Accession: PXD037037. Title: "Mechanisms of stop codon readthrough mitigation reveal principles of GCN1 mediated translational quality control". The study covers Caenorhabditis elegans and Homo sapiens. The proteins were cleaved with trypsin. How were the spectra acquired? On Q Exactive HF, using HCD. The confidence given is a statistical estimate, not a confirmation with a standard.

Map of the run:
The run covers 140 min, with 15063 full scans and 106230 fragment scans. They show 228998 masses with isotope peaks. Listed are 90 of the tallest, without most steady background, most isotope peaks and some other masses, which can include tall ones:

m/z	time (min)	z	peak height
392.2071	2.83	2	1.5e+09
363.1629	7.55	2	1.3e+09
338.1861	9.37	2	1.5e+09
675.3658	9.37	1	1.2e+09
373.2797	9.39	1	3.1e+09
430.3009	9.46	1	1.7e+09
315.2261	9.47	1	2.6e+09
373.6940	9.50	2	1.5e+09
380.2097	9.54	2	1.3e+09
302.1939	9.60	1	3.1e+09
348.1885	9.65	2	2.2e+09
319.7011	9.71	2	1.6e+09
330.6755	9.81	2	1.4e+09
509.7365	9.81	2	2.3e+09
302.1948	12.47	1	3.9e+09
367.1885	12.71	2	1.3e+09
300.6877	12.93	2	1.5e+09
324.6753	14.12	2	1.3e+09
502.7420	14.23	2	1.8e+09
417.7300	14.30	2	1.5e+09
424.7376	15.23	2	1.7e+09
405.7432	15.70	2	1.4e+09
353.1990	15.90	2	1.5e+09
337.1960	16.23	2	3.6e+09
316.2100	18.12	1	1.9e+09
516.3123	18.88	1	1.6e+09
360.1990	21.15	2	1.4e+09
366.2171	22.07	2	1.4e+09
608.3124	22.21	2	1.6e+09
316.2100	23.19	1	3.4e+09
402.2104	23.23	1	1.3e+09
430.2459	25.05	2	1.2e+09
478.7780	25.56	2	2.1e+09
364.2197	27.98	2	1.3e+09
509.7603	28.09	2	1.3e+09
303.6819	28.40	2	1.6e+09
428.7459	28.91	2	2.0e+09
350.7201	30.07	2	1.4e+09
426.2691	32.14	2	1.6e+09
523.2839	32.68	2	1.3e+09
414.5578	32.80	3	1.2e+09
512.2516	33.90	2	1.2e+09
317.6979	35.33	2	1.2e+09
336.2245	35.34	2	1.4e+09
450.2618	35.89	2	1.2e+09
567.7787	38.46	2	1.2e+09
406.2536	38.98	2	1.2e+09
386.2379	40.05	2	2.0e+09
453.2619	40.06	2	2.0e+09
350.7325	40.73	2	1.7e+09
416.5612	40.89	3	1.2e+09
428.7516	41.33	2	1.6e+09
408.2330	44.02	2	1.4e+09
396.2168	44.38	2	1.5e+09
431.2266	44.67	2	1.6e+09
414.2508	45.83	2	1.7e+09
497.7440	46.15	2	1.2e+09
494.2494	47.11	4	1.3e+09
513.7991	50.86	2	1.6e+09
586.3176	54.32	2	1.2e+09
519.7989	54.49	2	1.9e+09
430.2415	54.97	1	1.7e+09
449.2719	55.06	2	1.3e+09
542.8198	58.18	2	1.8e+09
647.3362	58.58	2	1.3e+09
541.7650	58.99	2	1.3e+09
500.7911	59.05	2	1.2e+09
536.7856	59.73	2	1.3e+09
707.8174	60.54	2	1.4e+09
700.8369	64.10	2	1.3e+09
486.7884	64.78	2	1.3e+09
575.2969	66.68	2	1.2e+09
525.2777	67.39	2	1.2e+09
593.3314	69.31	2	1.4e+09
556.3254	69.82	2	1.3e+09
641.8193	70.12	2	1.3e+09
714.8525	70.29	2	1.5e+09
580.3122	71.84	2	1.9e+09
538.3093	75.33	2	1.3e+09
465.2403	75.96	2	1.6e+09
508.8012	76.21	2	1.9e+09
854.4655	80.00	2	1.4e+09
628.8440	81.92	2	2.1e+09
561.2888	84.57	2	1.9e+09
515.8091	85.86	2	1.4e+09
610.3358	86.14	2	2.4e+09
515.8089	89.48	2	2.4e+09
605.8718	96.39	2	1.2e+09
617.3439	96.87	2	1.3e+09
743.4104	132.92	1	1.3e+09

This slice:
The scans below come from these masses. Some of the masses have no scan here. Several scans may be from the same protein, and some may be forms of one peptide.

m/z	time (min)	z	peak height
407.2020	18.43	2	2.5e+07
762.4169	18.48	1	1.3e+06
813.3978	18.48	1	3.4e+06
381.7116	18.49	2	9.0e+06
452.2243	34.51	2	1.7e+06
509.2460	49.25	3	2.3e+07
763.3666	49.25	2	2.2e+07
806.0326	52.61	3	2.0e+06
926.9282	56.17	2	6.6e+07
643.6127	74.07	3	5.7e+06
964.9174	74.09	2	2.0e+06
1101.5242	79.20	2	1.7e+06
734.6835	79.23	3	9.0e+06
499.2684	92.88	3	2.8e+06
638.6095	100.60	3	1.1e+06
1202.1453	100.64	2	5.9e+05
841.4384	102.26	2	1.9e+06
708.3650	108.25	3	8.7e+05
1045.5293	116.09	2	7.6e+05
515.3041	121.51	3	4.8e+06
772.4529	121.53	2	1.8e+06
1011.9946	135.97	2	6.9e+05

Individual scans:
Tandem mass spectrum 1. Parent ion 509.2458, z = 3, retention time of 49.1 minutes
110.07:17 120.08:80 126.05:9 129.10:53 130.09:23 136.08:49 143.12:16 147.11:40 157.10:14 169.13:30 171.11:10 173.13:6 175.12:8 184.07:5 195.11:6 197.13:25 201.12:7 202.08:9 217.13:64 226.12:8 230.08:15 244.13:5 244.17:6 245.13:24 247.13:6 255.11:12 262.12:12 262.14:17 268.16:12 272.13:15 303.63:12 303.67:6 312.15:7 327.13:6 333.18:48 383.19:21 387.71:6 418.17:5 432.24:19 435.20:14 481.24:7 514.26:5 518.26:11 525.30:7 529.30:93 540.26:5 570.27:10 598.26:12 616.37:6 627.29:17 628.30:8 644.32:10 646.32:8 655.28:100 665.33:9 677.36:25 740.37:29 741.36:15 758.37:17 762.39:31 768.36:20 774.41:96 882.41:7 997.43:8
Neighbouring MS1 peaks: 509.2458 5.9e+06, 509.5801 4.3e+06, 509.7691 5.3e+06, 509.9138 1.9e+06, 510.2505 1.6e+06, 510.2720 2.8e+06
Suggested sequence: DRYYGINDPVADK (0.99)
Source protein: Pre-mRNA-splicing factor RBM22 (RBM22, Q9NW64, Homo sapiens)
Annotated peaks: 129.10 (y1-H2O) | 130.09 (y1-NH3) | 136.08 (imm. Y) | 143.12 (int(GI-CO)) | 147.11 (y1) | 169.13 (int(PV-CO)) | 171.11 (int(GI)) | 197.13 (int(PV)) | 202.08 (int(ND-CO)) | 230.08 (int(ND)) | 244.13 (y2-H2O) | 255.11 (b2-NH3) | 268.16 (int(PVA)) | 272.13 (b2) | 312.15 (int(DPV)) | 327.13 (int(YY)) | 333.18 (y3) | 383.19 (int(DPVA)) | 418.17 (b3-NH3) | 432.24 (y4) | 435.20 (b3) | 529.30 (y5) | 540.26 (int(RYYG)) | 570.27 (a4) | 598.26 (b4) | 627.29 (y6-NH3) | 644.32 (y6) | 655.28 (b5) | 740.37 (a6) | 758.37 (y7) | 768.36 (b6) | 882.41 (b7) | 997.43 (b8)

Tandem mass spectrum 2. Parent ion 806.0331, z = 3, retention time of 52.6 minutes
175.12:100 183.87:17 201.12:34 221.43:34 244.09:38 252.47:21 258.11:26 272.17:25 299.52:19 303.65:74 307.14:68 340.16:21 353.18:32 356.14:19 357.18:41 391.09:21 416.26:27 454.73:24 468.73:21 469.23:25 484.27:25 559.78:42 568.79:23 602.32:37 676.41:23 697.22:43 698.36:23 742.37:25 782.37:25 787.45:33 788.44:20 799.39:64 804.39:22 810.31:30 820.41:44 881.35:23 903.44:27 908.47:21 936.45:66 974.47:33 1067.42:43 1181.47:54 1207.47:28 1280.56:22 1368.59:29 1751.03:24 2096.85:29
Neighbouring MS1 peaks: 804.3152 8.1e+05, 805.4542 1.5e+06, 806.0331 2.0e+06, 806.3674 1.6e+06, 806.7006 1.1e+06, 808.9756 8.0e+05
Suggested sequence: EVLREDGHLSVNGEALC[Carbamidomethyl]DDC[Carbamidomethyl]K (0.99)
Source protein: Isoform 8 of SUN domain-containing protein 1 (SUN1, O94901-9, Homo sapiens)
Annotated peaks: 201.12 (a2) | 258.11 (int(GEA)) | 307.14 (y2) | 391.09 (int(C[Carbamidomethyl]DD)) | 468.73 (b8 2+) | 559.78 (b10-H2O 2+) | 568.79 (b10 2+) | 697.22 (y5) | 742.37 (b6) | 782.37 (b7-NH3) | 799.39 (b7) | 810.31 (y6) | 881.35 (y7) | 936.45 (b8) | 1067.42 (y9) | 1181.47 (y10)

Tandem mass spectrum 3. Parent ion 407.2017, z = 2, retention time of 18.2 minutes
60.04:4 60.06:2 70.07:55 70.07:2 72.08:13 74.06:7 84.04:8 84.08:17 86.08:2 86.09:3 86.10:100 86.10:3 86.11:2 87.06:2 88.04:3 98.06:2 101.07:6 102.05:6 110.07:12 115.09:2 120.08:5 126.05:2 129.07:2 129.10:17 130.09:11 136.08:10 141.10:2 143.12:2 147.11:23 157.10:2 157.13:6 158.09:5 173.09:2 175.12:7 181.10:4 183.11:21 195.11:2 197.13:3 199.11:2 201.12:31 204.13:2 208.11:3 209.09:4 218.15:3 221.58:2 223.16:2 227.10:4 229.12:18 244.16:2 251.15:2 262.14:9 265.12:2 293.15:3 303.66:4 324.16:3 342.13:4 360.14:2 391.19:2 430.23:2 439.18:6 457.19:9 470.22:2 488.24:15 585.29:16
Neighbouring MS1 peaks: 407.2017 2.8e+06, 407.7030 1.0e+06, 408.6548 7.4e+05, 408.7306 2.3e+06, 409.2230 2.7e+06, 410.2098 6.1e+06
Suggested sequence: LDPPEDK (0.98)
Source protein: Pre-mRNA-splicing factor RBM22 (RBM22, Q9NW64, Homo sapiens)
Annotated peaks: 70.07 (imm. P) | 84.04 (imm. E-H2O) | 84.08 (imm. K-NH3) | 86.10 (imm. L/I) | 88.04 (imm. D) | 102.05 (imm. E) | 129.10 (y1-H2O) | 130.09 (y1-NH3) | 147.11 (y1) | 195.11 (int(PP)) | 199.11 (int(PE-CO)) | 201.12 (a2) | 209.09 (int(PE-H2O)) | 227.10 (int(PE)) | 229.12 (b2) | 262.14 (y2) | 293.15 (y5 2+) | 324.16 (int(PPE)) | 342.13 (int(PED)) | 391.19 (y3) | 439.18 (int(DPPE)) | 470.22 (y4-H2O) | 488.24 (y4) | 585.29 (y5)

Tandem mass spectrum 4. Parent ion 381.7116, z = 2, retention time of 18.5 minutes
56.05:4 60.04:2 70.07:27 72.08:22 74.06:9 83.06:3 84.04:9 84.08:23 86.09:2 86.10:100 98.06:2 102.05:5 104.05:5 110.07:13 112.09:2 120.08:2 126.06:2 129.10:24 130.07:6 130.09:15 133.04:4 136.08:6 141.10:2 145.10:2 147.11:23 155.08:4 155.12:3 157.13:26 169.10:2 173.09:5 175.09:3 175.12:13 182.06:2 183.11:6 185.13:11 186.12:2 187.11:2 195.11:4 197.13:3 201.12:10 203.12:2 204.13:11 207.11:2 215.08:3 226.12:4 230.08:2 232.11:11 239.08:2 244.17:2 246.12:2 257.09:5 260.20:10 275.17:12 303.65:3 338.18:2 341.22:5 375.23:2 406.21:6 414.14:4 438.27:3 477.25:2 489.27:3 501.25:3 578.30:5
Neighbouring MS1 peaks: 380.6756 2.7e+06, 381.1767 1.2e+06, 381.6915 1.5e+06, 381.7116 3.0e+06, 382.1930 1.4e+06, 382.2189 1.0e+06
Suggested sequence: LATAMAGK (0.99)
Source protein: Protein SDA1 homolog (SDAD1, Q9NVU7, Homo sapiens)
Annotated peaks: 74.06 (imm. T) | 84.08 (imm. K-NH3) | 86.10 (imm. L/I) | 104.05 (imm. M) | 129.10 (y1-H2O) | 130.09 (y1-NH3) | 145.10 (int(AT-CO)) | 147.11 (y1) | 155.08 (int(AT-H2O)) | 157.13 (a2) | 173.09 (int(AT)) | 185.13 (b2) | 186.12 (y2-H2O) | 187.11 (y2-NH3) | 204.13 (y2) | 275.17 (y3) | 406.21 (y4) | 477.25 (y5) | 578.30 (y6)

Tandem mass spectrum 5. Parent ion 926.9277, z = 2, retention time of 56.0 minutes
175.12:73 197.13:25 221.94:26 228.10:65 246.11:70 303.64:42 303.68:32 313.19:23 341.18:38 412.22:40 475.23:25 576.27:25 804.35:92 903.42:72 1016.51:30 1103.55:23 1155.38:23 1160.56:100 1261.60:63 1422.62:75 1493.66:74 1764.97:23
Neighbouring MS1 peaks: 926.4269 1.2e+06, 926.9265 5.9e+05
Suggested sequence: no confident match

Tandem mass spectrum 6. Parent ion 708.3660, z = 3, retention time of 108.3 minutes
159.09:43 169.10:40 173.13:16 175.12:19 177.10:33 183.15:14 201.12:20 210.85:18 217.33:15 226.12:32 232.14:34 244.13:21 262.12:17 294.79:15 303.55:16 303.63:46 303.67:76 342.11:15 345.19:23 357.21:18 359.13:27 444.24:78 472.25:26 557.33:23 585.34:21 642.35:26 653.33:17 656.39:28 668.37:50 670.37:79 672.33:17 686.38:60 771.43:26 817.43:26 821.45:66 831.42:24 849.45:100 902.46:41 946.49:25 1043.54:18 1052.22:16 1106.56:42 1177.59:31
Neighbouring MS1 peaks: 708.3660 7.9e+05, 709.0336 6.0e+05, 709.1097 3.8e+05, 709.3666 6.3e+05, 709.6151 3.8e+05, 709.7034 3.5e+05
Suggested sequence: VRTDITYPAGFMDVISID[Dehydrated]K (0.90)
Source protein: Small ribosomal subunit protein eS4, X isoform (RPS4X, P62701, Homo sapiens)
Annotated peaks: 169.10 (int(PA)) | 173.13 (int(IS-CO)) | 201.12 (int(IS)) | 226.12 (y2-H2O) | 244.13 (y2) | 357.21 (y3) | 444.24 (y4) | 472.25 (b4) | 557.33 (y5) | 585.34 (b5) | 656.39 (y6) | 668.37 (b6-H2O) | 686.38 (b6) | 771.43 (y7) | 817.43 (y15-H2O 2+) | 821.45 (a7) | 831.42 (b7-H2O) | 849.45 (b7) | 902.46 (y8) | 946.49 (b8) | 1106.56 (y10) | 1177.59 (y11)

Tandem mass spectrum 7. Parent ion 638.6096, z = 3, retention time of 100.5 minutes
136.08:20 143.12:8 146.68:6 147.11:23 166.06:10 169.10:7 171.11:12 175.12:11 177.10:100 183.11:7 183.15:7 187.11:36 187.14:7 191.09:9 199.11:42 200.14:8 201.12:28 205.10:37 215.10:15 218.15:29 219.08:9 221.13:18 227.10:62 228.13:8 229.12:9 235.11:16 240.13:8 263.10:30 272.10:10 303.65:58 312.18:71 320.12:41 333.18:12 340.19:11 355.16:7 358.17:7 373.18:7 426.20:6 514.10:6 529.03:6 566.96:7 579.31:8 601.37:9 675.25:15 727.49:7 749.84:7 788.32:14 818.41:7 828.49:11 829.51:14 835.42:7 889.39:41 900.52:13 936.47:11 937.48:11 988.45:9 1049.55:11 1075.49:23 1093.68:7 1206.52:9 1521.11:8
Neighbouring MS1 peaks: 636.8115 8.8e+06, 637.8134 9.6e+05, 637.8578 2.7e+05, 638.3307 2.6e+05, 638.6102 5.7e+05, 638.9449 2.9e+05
Suggested sequence: none found

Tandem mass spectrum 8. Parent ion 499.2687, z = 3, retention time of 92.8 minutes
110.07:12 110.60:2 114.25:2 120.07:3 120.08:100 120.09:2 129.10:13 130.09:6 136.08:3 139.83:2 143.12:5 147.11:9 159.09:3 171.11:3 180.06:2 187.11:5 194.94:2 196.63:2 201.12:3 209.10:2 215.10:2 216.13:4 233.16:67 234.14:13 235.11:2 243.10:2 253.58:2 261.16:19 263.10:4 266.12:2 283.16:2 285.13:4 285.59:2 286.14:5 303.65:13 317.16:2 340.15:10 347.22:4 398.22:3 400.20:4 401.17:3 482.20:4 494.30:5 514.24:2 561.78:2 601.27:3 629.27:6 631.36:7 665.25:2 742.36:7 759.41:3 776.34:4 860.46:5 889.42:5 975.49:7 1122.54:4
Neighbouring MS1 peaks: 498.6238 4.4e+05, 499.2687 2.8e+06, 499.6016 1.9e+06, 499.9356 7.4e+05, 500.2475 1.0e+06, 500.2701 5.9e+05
Suggested sequence: IFLFDTQHFISK (0.99)
Source protein: HEAT repeat-containing protein 1 (HEATR1, Q9H583, Homo sapiens)
Annotated peaks: 110.07 (imm. H) | 120.08 (imm. F) | 129.10 (y1-H2O) | 130.09 (y1-NH3) | 147.11 (y1) | 201.12 (int(IS)) | 216.13 (y2-H2O) | 233.16 (a2) | 234.14 (y2) | 235.11 (int(FD-CO)) | 261.16 (b2) | 263.10 (int(FD)) | 266.12 (int(QH)) | 285.13 (int(HF)) | 347.22 (y3) | 398.22 (int(HFI)) | 482.20 (int(DTQH)) | 494.30 (y4) | 514.24 (int(TQHF)) | 561.78 (y9 2+) | 631.36 (y5) | 759.41 (y6) | 860.46 (y7) | 975.49 (y8) | 1122.54 (y9)

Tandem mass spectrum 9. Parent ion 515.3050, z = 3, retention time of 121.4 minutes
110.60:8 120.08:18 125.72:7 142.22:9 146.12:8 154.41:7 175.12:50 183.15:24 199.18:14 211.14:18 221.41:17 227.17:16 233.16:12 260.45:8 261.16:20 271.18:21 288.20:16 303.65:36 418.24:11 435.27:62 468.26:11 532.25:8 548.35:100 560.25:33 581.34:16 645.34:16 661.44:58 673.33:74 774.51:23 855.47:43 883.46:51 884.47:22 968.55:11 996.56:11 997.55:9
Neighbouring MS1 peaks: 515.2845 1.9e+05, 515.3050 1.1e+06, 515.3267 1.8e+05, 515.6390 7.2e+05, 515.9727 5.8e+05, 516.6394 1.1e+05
Suggested sequence: LR[Deamidated]EC[Carbamidomethyl]LPLIIFLR (0.30)
Source protein: Small ribosomal subunit protein eS4, X isoform (RPS4X, P62701, Homo sapiens), if the peptide is right
Annotated peaks: 120.08 (imm. F) | 175.12 (y1) | 183.15 (int(LP-CO)) | 199.18 (int(LI-CO)) | 211.14 (int(LP)) | 227.17 (int(LI)) | 233.16 (int(IF-CO)) | 261.16 (int(IF)) | 271.18 (b2) | 288.20 (y2) | 418.24 (y3-NH3) | 435.27 (y3) | 532.25 (a4) | 548.35 (y4) | 560.25 (b4) | 645.34 (a5) | 661.44 (y5) | 673.33 (b5) | 774.51 (y6)

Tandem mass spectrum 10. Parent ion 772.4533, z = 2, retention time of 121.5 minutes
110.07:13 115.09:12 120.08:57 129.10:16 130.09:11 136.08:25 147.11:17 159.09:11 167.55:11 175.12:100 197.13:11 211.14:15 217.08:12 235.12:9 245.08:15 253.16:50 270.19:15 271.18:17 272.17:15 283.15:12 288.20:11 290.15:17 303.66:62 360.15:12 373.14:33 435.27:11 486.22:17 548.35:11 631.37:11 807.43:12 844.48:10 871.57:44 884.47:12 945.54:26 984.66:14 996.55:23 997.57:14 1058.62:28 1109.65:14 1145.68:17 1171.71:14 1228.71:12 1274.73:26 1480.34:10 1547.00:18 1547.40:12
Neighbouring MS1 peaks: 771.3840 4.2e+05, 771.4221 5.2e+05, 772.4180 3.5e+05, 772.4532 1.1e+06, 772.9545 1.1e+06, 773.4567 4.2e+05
Suggested sequence: none found

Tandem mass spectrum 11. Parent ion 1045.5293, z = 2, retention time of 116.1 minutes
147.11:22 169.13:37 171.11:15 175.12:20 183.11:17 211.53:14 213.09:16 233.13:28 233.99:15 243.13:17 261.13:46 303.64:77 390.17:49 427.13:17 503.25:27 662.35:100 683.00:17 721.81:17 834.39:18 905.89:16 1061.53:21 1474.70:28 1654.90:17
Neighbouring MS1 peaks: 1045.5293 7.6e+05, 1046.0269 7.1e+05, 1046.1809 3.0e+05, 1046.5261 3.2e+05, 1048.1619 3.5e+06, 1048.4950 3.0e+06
Suggested sequence: M[Oxidation]IELLADNINLGDPSSMLK (0.90)
Source protein: HEAT repeat-containing protein 1 (HEATR1, Q9H583, Homo sapiens)
Annotated peaks: 147.11 (y1) | 171.11 (int(LG)) | 213.09 (int(DP)) | 233.13 (a2) | 243.13 (int(IE)) | 261.13 (b2) | 390.17 (b3) | 503.25 (b4) | 662.35 (y6) | 834.39 (y8) | 1061.53 (y10) | 1474.70 (y14)

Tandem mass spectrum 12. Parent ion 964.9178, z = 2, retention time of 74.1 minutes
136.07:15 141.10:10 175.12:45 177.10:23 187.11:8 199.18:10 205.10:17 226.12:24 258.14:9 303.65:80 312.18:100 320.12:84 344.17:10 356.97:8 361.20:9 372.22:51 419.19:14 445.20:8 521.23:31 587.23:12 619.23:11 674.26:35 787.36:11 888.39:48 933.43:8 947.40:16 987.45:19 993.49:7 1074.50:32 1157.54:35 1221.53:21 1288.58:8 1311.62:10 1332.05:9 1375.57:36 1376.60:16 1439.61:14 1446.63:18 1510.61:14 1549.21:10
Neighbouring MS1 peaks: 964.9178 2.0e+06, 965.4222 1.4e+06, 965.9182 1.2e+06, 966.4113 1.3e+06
Suggested sequence: GFDVASMM[Oxidation]SVTLSC[Carbamidomethyl]DHR (0.98)
Source protein: Dihydrolipoyllysine-residue acetyltransferase component of pyruvate dehydrogenase complex, mitochondrial (DLAT, P10515, Homo sapiens)
Annotated peaks: 175.12 (y1) | 177.10 (a2) | 187.11 (int(SV)) | 205.10 (b2) | 258.14 (int(VAS)) | 312.18 (y2) | 320.12 (b3) | 419.19 (b4) | 587.23 (y4) | 674.26 (y5) | 787.36 (y6) | 888.39 (y7) | 987.45 (y8) | 1074.50 (y9) | 1157.54 (y10-CH4SO) | 1221.53 (y10) | 1288.58 (y11-CH4SO) | 1439.61 (y12)

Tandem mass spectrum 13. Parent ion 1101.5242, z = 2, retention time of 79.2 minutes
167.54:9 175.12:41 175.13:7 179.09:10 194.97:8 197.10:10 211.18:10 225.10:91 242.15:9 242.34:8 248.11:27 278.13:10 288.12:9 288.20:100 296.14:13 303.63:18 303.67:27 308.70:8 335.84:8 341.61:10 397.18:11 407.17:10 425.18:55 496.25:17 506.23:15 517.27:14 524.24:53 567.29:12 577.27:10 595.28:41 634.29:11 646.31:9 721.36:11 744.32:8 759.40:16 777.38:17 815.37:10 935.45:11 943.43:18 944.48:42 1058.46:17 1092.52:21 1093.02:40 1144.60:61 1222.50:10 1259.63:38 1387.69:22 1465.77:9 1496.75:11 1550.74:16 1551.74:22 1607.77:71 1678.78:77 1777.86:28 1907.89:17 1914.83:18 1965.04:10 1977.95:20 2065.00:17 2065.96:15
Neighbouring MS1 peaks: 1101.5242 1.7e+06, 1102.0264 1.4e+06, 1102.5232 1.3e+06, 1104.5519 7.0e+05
Suggested sequence: HSAEVAGYQDSIGQLENDLR (0.99)
Source protein: Alpha-internexin (INA, Q16352, Homo sapiens)
Annotated peaks: 175.12 (y1) | 197.10 (a2) | 225.10 (b2) | 242.15 (int(QL)) | 278.13 (b3-H2O) | 288.12 (int(SAE)) | 288.20 (y2) | 296.14 (b3) | 397.18 (a4) | 407.17 (b4-H2O) | 425.18 (b4) | 496.25 (a5) | 506.23 (b5-H2O) | 517.27 (y4) | 524.24 (b5) | 567.29 (a6) | 577.27 (b6-H2O) | 595.28 (b6) | 634.29 (b7-H2O) | 646.31 (y5) | 759.40 (y6) | 815.37 (b8) | 943.43 (b9) | 944.48 (y8) | 1058.46 (b10) | 1092.52 (precursor-H2O 2+) | 1093.02 (precursor-NH3 2+) | 1144.60 (y10) | 1259.63 (y11) | 1387.69 (y12) | 1550.74 (y13) | 1551.74 (y13 isotope) | 1607.77 (y14) | 1678.78 (y15) | 1777.86 (y16) | 1914.83 (b18) | 1977.95 (y18) | 2065.00 (y19)

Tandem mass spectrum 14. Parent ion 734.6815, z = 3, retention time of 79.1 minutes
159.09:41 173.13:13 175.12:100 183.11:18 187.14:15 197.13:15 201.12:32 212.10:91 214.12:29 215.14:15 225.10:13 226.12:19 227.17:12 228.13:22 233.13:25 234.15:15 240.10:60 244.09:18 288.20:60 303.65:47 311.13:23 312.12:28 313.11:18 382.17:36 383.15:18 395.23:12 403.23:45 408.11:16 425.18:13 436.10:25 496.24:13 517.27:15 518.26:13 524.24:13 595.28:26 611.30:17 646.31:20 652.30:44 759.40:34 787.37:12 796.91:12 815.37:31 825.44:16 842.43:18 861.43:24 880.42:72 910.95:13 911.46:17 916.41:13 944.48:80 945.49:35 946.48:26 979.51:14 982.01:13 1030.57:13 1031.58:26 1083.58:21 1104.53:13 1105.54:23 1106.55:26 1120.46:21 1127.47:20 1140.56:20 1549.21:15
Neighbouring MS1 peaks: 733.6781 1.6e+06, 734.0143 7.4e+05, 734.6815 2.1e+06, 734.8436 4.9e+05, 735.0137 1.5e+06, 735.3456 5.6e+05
The same neutral mass as scan 13, at another charge and at about the same time. Recurring here: scan 13's b6, b8, y1, y2, y4, y5, y6 and y8.
Suggested sequence: HSAEVAGYQDSIGQLENDLR (0.99)
Source protein: Alpha-internexin (INA, Q16352, Homo sapiens)
Annotated peaks: 175.12 (y1) | 225.10 (b2) | 228.13 (int(VAG)) | 288.20 (y2) | 403.23 (y3) | 425.18 (b4) | 517.27 (y4) | 524.24 (b5) | 595.28 (b6) | 646.31 (y5) | 652.30 (b7) | 759.40 (y6) | 787.37 (a8) | 815.37 (b8) | 880.42 (y16-H2O 2+) | 944.48 (y8) | 1127.47 (b11-H2O)

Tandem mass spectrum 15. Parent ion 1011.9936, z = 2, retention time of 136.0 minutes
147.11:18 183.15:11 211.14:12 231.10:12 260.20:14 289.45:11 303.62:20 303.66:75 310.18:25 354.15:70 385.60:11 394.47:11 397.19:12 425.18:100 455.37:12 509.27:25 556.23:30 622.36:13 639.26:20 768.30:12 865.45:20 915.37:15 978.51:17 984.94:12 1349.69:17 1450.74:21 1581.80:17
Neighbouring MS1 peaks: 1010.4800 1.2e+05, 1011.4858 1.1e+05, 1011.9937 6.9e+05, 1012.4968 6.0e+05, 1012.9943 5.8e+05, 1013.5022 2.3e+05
Suggested sequence: C[Carbamidomethyl]PLAMTEELLQDLAQYK (0.99)
Source protein: Protein SDA1 homolog (SDAD1, Q9NVU7, Homo sapiens)
Annotated peaks: 147.11 (y1) | 310.18 (y2) | 509.27 (y4) | 622.36 (y5) | 865.45 (y7) | 978.51 (y8) | 1349.69 (y11) | 1450.74 (y12) | 1581.80 (y13)

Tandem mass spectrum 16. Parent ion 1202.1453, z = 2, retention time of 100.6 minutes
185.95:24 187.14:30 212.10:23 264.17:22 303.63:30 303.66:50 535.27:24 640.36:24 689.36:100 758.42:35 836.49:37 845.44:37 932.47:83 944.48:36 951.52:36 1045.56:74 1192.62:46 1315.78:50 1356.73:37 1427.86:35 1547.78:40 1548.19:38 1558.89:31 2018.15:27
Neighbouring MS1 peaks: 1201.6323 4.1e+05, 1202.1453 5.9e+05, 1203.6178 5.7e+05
Suggested sequence: no reliable match

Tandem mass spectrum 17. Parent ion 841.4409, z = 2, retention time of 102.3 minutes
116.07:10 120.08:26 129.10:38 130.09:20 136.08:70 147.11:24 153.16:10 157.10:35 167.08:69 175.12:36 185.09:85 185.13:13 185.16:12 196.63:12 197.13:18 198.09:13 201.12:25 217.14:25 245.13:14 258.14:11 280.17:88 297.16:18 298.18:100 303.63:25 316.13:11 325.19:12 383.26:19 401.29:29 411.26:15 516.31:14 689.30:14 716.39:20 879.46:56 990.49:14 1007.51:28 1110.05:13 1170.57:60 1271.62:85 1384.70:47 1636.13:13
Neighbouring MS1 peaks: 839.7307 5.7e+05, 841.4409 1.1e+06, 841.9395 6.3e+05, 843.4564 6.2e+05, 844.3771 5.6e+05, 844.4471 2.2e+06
Suggested sequence: PSILTYQYAEDLIR (0.99)
Source protein: Haloacid dehalogenase-like hydrolase domain-containing 5 (HDHD5, Q9BXW7, Homo sapiens)
Annotated peaks: 136.08 (imm. Y) | 157.10 (a2) | 167.08 (b2-H2O) | 175.12 (y1) | 185.09 (b2) | 201.12 (int(SI)) | 280.17 (b3-H2O) | 298.18 (b3) | 383.26 (a4) | 401.29 (y3) | 411.26 (b4) | 516.31 (y4) | 716.39 (y6) | 879.46 (y7) | 990.49 (y8-NH3) | 1007.51 (y8) | 1170.57 (y9) | 1271.62 (y10) | 1384.70 (y11)

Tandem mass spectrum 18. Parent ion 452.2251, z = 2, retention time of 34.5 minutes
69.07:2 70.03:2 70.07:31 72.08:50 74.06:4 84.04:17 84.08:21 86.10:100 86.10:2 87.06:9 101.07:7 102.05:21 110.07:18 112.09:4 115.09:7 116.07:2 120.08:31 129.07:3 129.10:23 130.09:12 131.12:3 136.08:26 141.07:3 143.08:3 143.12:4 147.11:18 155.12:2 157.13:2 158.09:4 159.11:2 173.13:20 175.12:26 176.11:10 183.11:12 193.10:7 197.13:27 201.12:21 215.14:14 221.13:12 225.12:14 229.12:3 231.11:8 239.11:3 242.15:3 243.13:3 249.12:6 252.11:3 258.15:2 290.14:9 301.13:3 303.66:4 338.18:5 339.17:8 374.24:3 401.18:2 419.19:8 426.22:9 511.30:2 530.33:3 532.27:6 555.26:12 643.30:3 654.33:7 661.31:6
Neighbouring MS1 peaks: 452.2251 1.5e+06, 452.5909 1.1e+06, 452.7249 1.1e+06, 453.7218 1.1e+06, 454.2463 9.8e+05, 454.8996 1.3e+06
Suggested sequence: ELELEDR (0.45); alternatively ELEIEDR (0.45)
Source protein: [F-actin]-monooxygenase MICAL3 (MICAL3, Q7RTP6, Homo sapiens)
Annotated peaks (best match): 84.04 (imm. E-H2O) | 86.10 (imm. L/I) | 102.05 (a1) | 112.09 (imm. R-NH3) | 158.09 (y1-NH3) | 175.12 (y1) | 215.14 (a2) | 225.12 (b2-H2O) | 243.13 (b2) | 290.14 (y2) | 401.18 (y3-H2O) | 419.19 (y3) | 532.27 (y4) | 643.30 (y5-H2O) | 661.31 (y5)

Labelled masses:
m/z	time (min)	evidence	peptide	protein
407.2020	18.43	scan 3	LDPPEDK	RBM22
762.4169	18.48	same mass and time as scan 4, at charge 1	LATAMAGK	SDAD1
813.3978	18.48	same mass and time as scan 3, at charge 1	LDPPEDK	RBM22
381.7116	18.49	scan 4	LATAMAGK	SDAD1
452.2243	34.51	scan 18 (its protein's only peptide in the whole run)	ELELEDR (I or L uncertain)	MICAL3 (rests on one peptide)
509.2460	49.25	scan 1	DRYYGINDPVADK	RBM22
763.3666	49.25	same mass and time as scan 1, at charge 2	DRYYGINDPVADK	RBM22
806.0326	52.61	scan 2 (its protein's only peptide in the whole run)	EVLREDGHLSVNGEALC[Carbamidomethyl]DDC[Carbamidomethyl]K	SUN1 (rests on one peptide)
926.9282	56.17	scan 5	unassigned	-
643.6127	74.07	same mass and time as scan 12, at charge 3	GFDVASMM[Oxidation]SVTLSC[Carbamidomethyl]DHR	DLAT
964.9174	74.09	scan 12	GFDVASMM[Oxidation]SVTLSC[Carbamidomethyl]DHR	DLAT
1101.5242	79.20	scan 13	HSAEVAGYQDSIGQLENDLR	INA
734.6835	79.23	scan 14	HSAEVAGYQDSIGQLENDLR	INA
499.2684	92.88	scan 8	IFLFDTQHFISK	HEATR1
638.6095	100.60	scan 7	unassigned	-
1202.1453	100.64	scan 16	unassigned	-
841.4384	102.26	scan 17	PSILTYQYAEDLIR	HDHD5
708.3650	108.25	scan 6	VRTDITYPAGFMDVISID[Dehydrated]K	RPS4X
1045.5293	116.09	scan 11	M[Oxidation]IELLADNINLGDPSSMLK	HEATR1
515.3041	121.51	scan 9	LR[Deamidated]EC[Carbamidomethyl]LPLIIFLR (only a guess)	RPS4X, if the peptide is right
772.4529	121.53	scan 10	unassigned	-
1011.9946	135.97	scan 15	C[Carbamidomethyl]PLAMTEELLQDLAQYK	SDAD1

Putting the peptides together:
- Scans 1 and 3: 2 peptides of Pre-mRNA-splicing factor RBM22 (RBM22, Q9NW64, Homo sapiens). These scans cover residues 200-212 and 223-229 of its 420 residues.
- Scans 4 and 15: 2 peptides of Protein SDA1 homolog (SDAD1, Q9NVU7, Homo sapiens). These scans cover residues 405-421 and 614-621 of its 687 residues.
- Scans 8 and 11: 2 peptides of HEAT repeat-containing protein 1 (HEATR1, Q9H583, Homo sapiens). These scans cover residues 664-682 and 2002-2013 of its 2144 residues.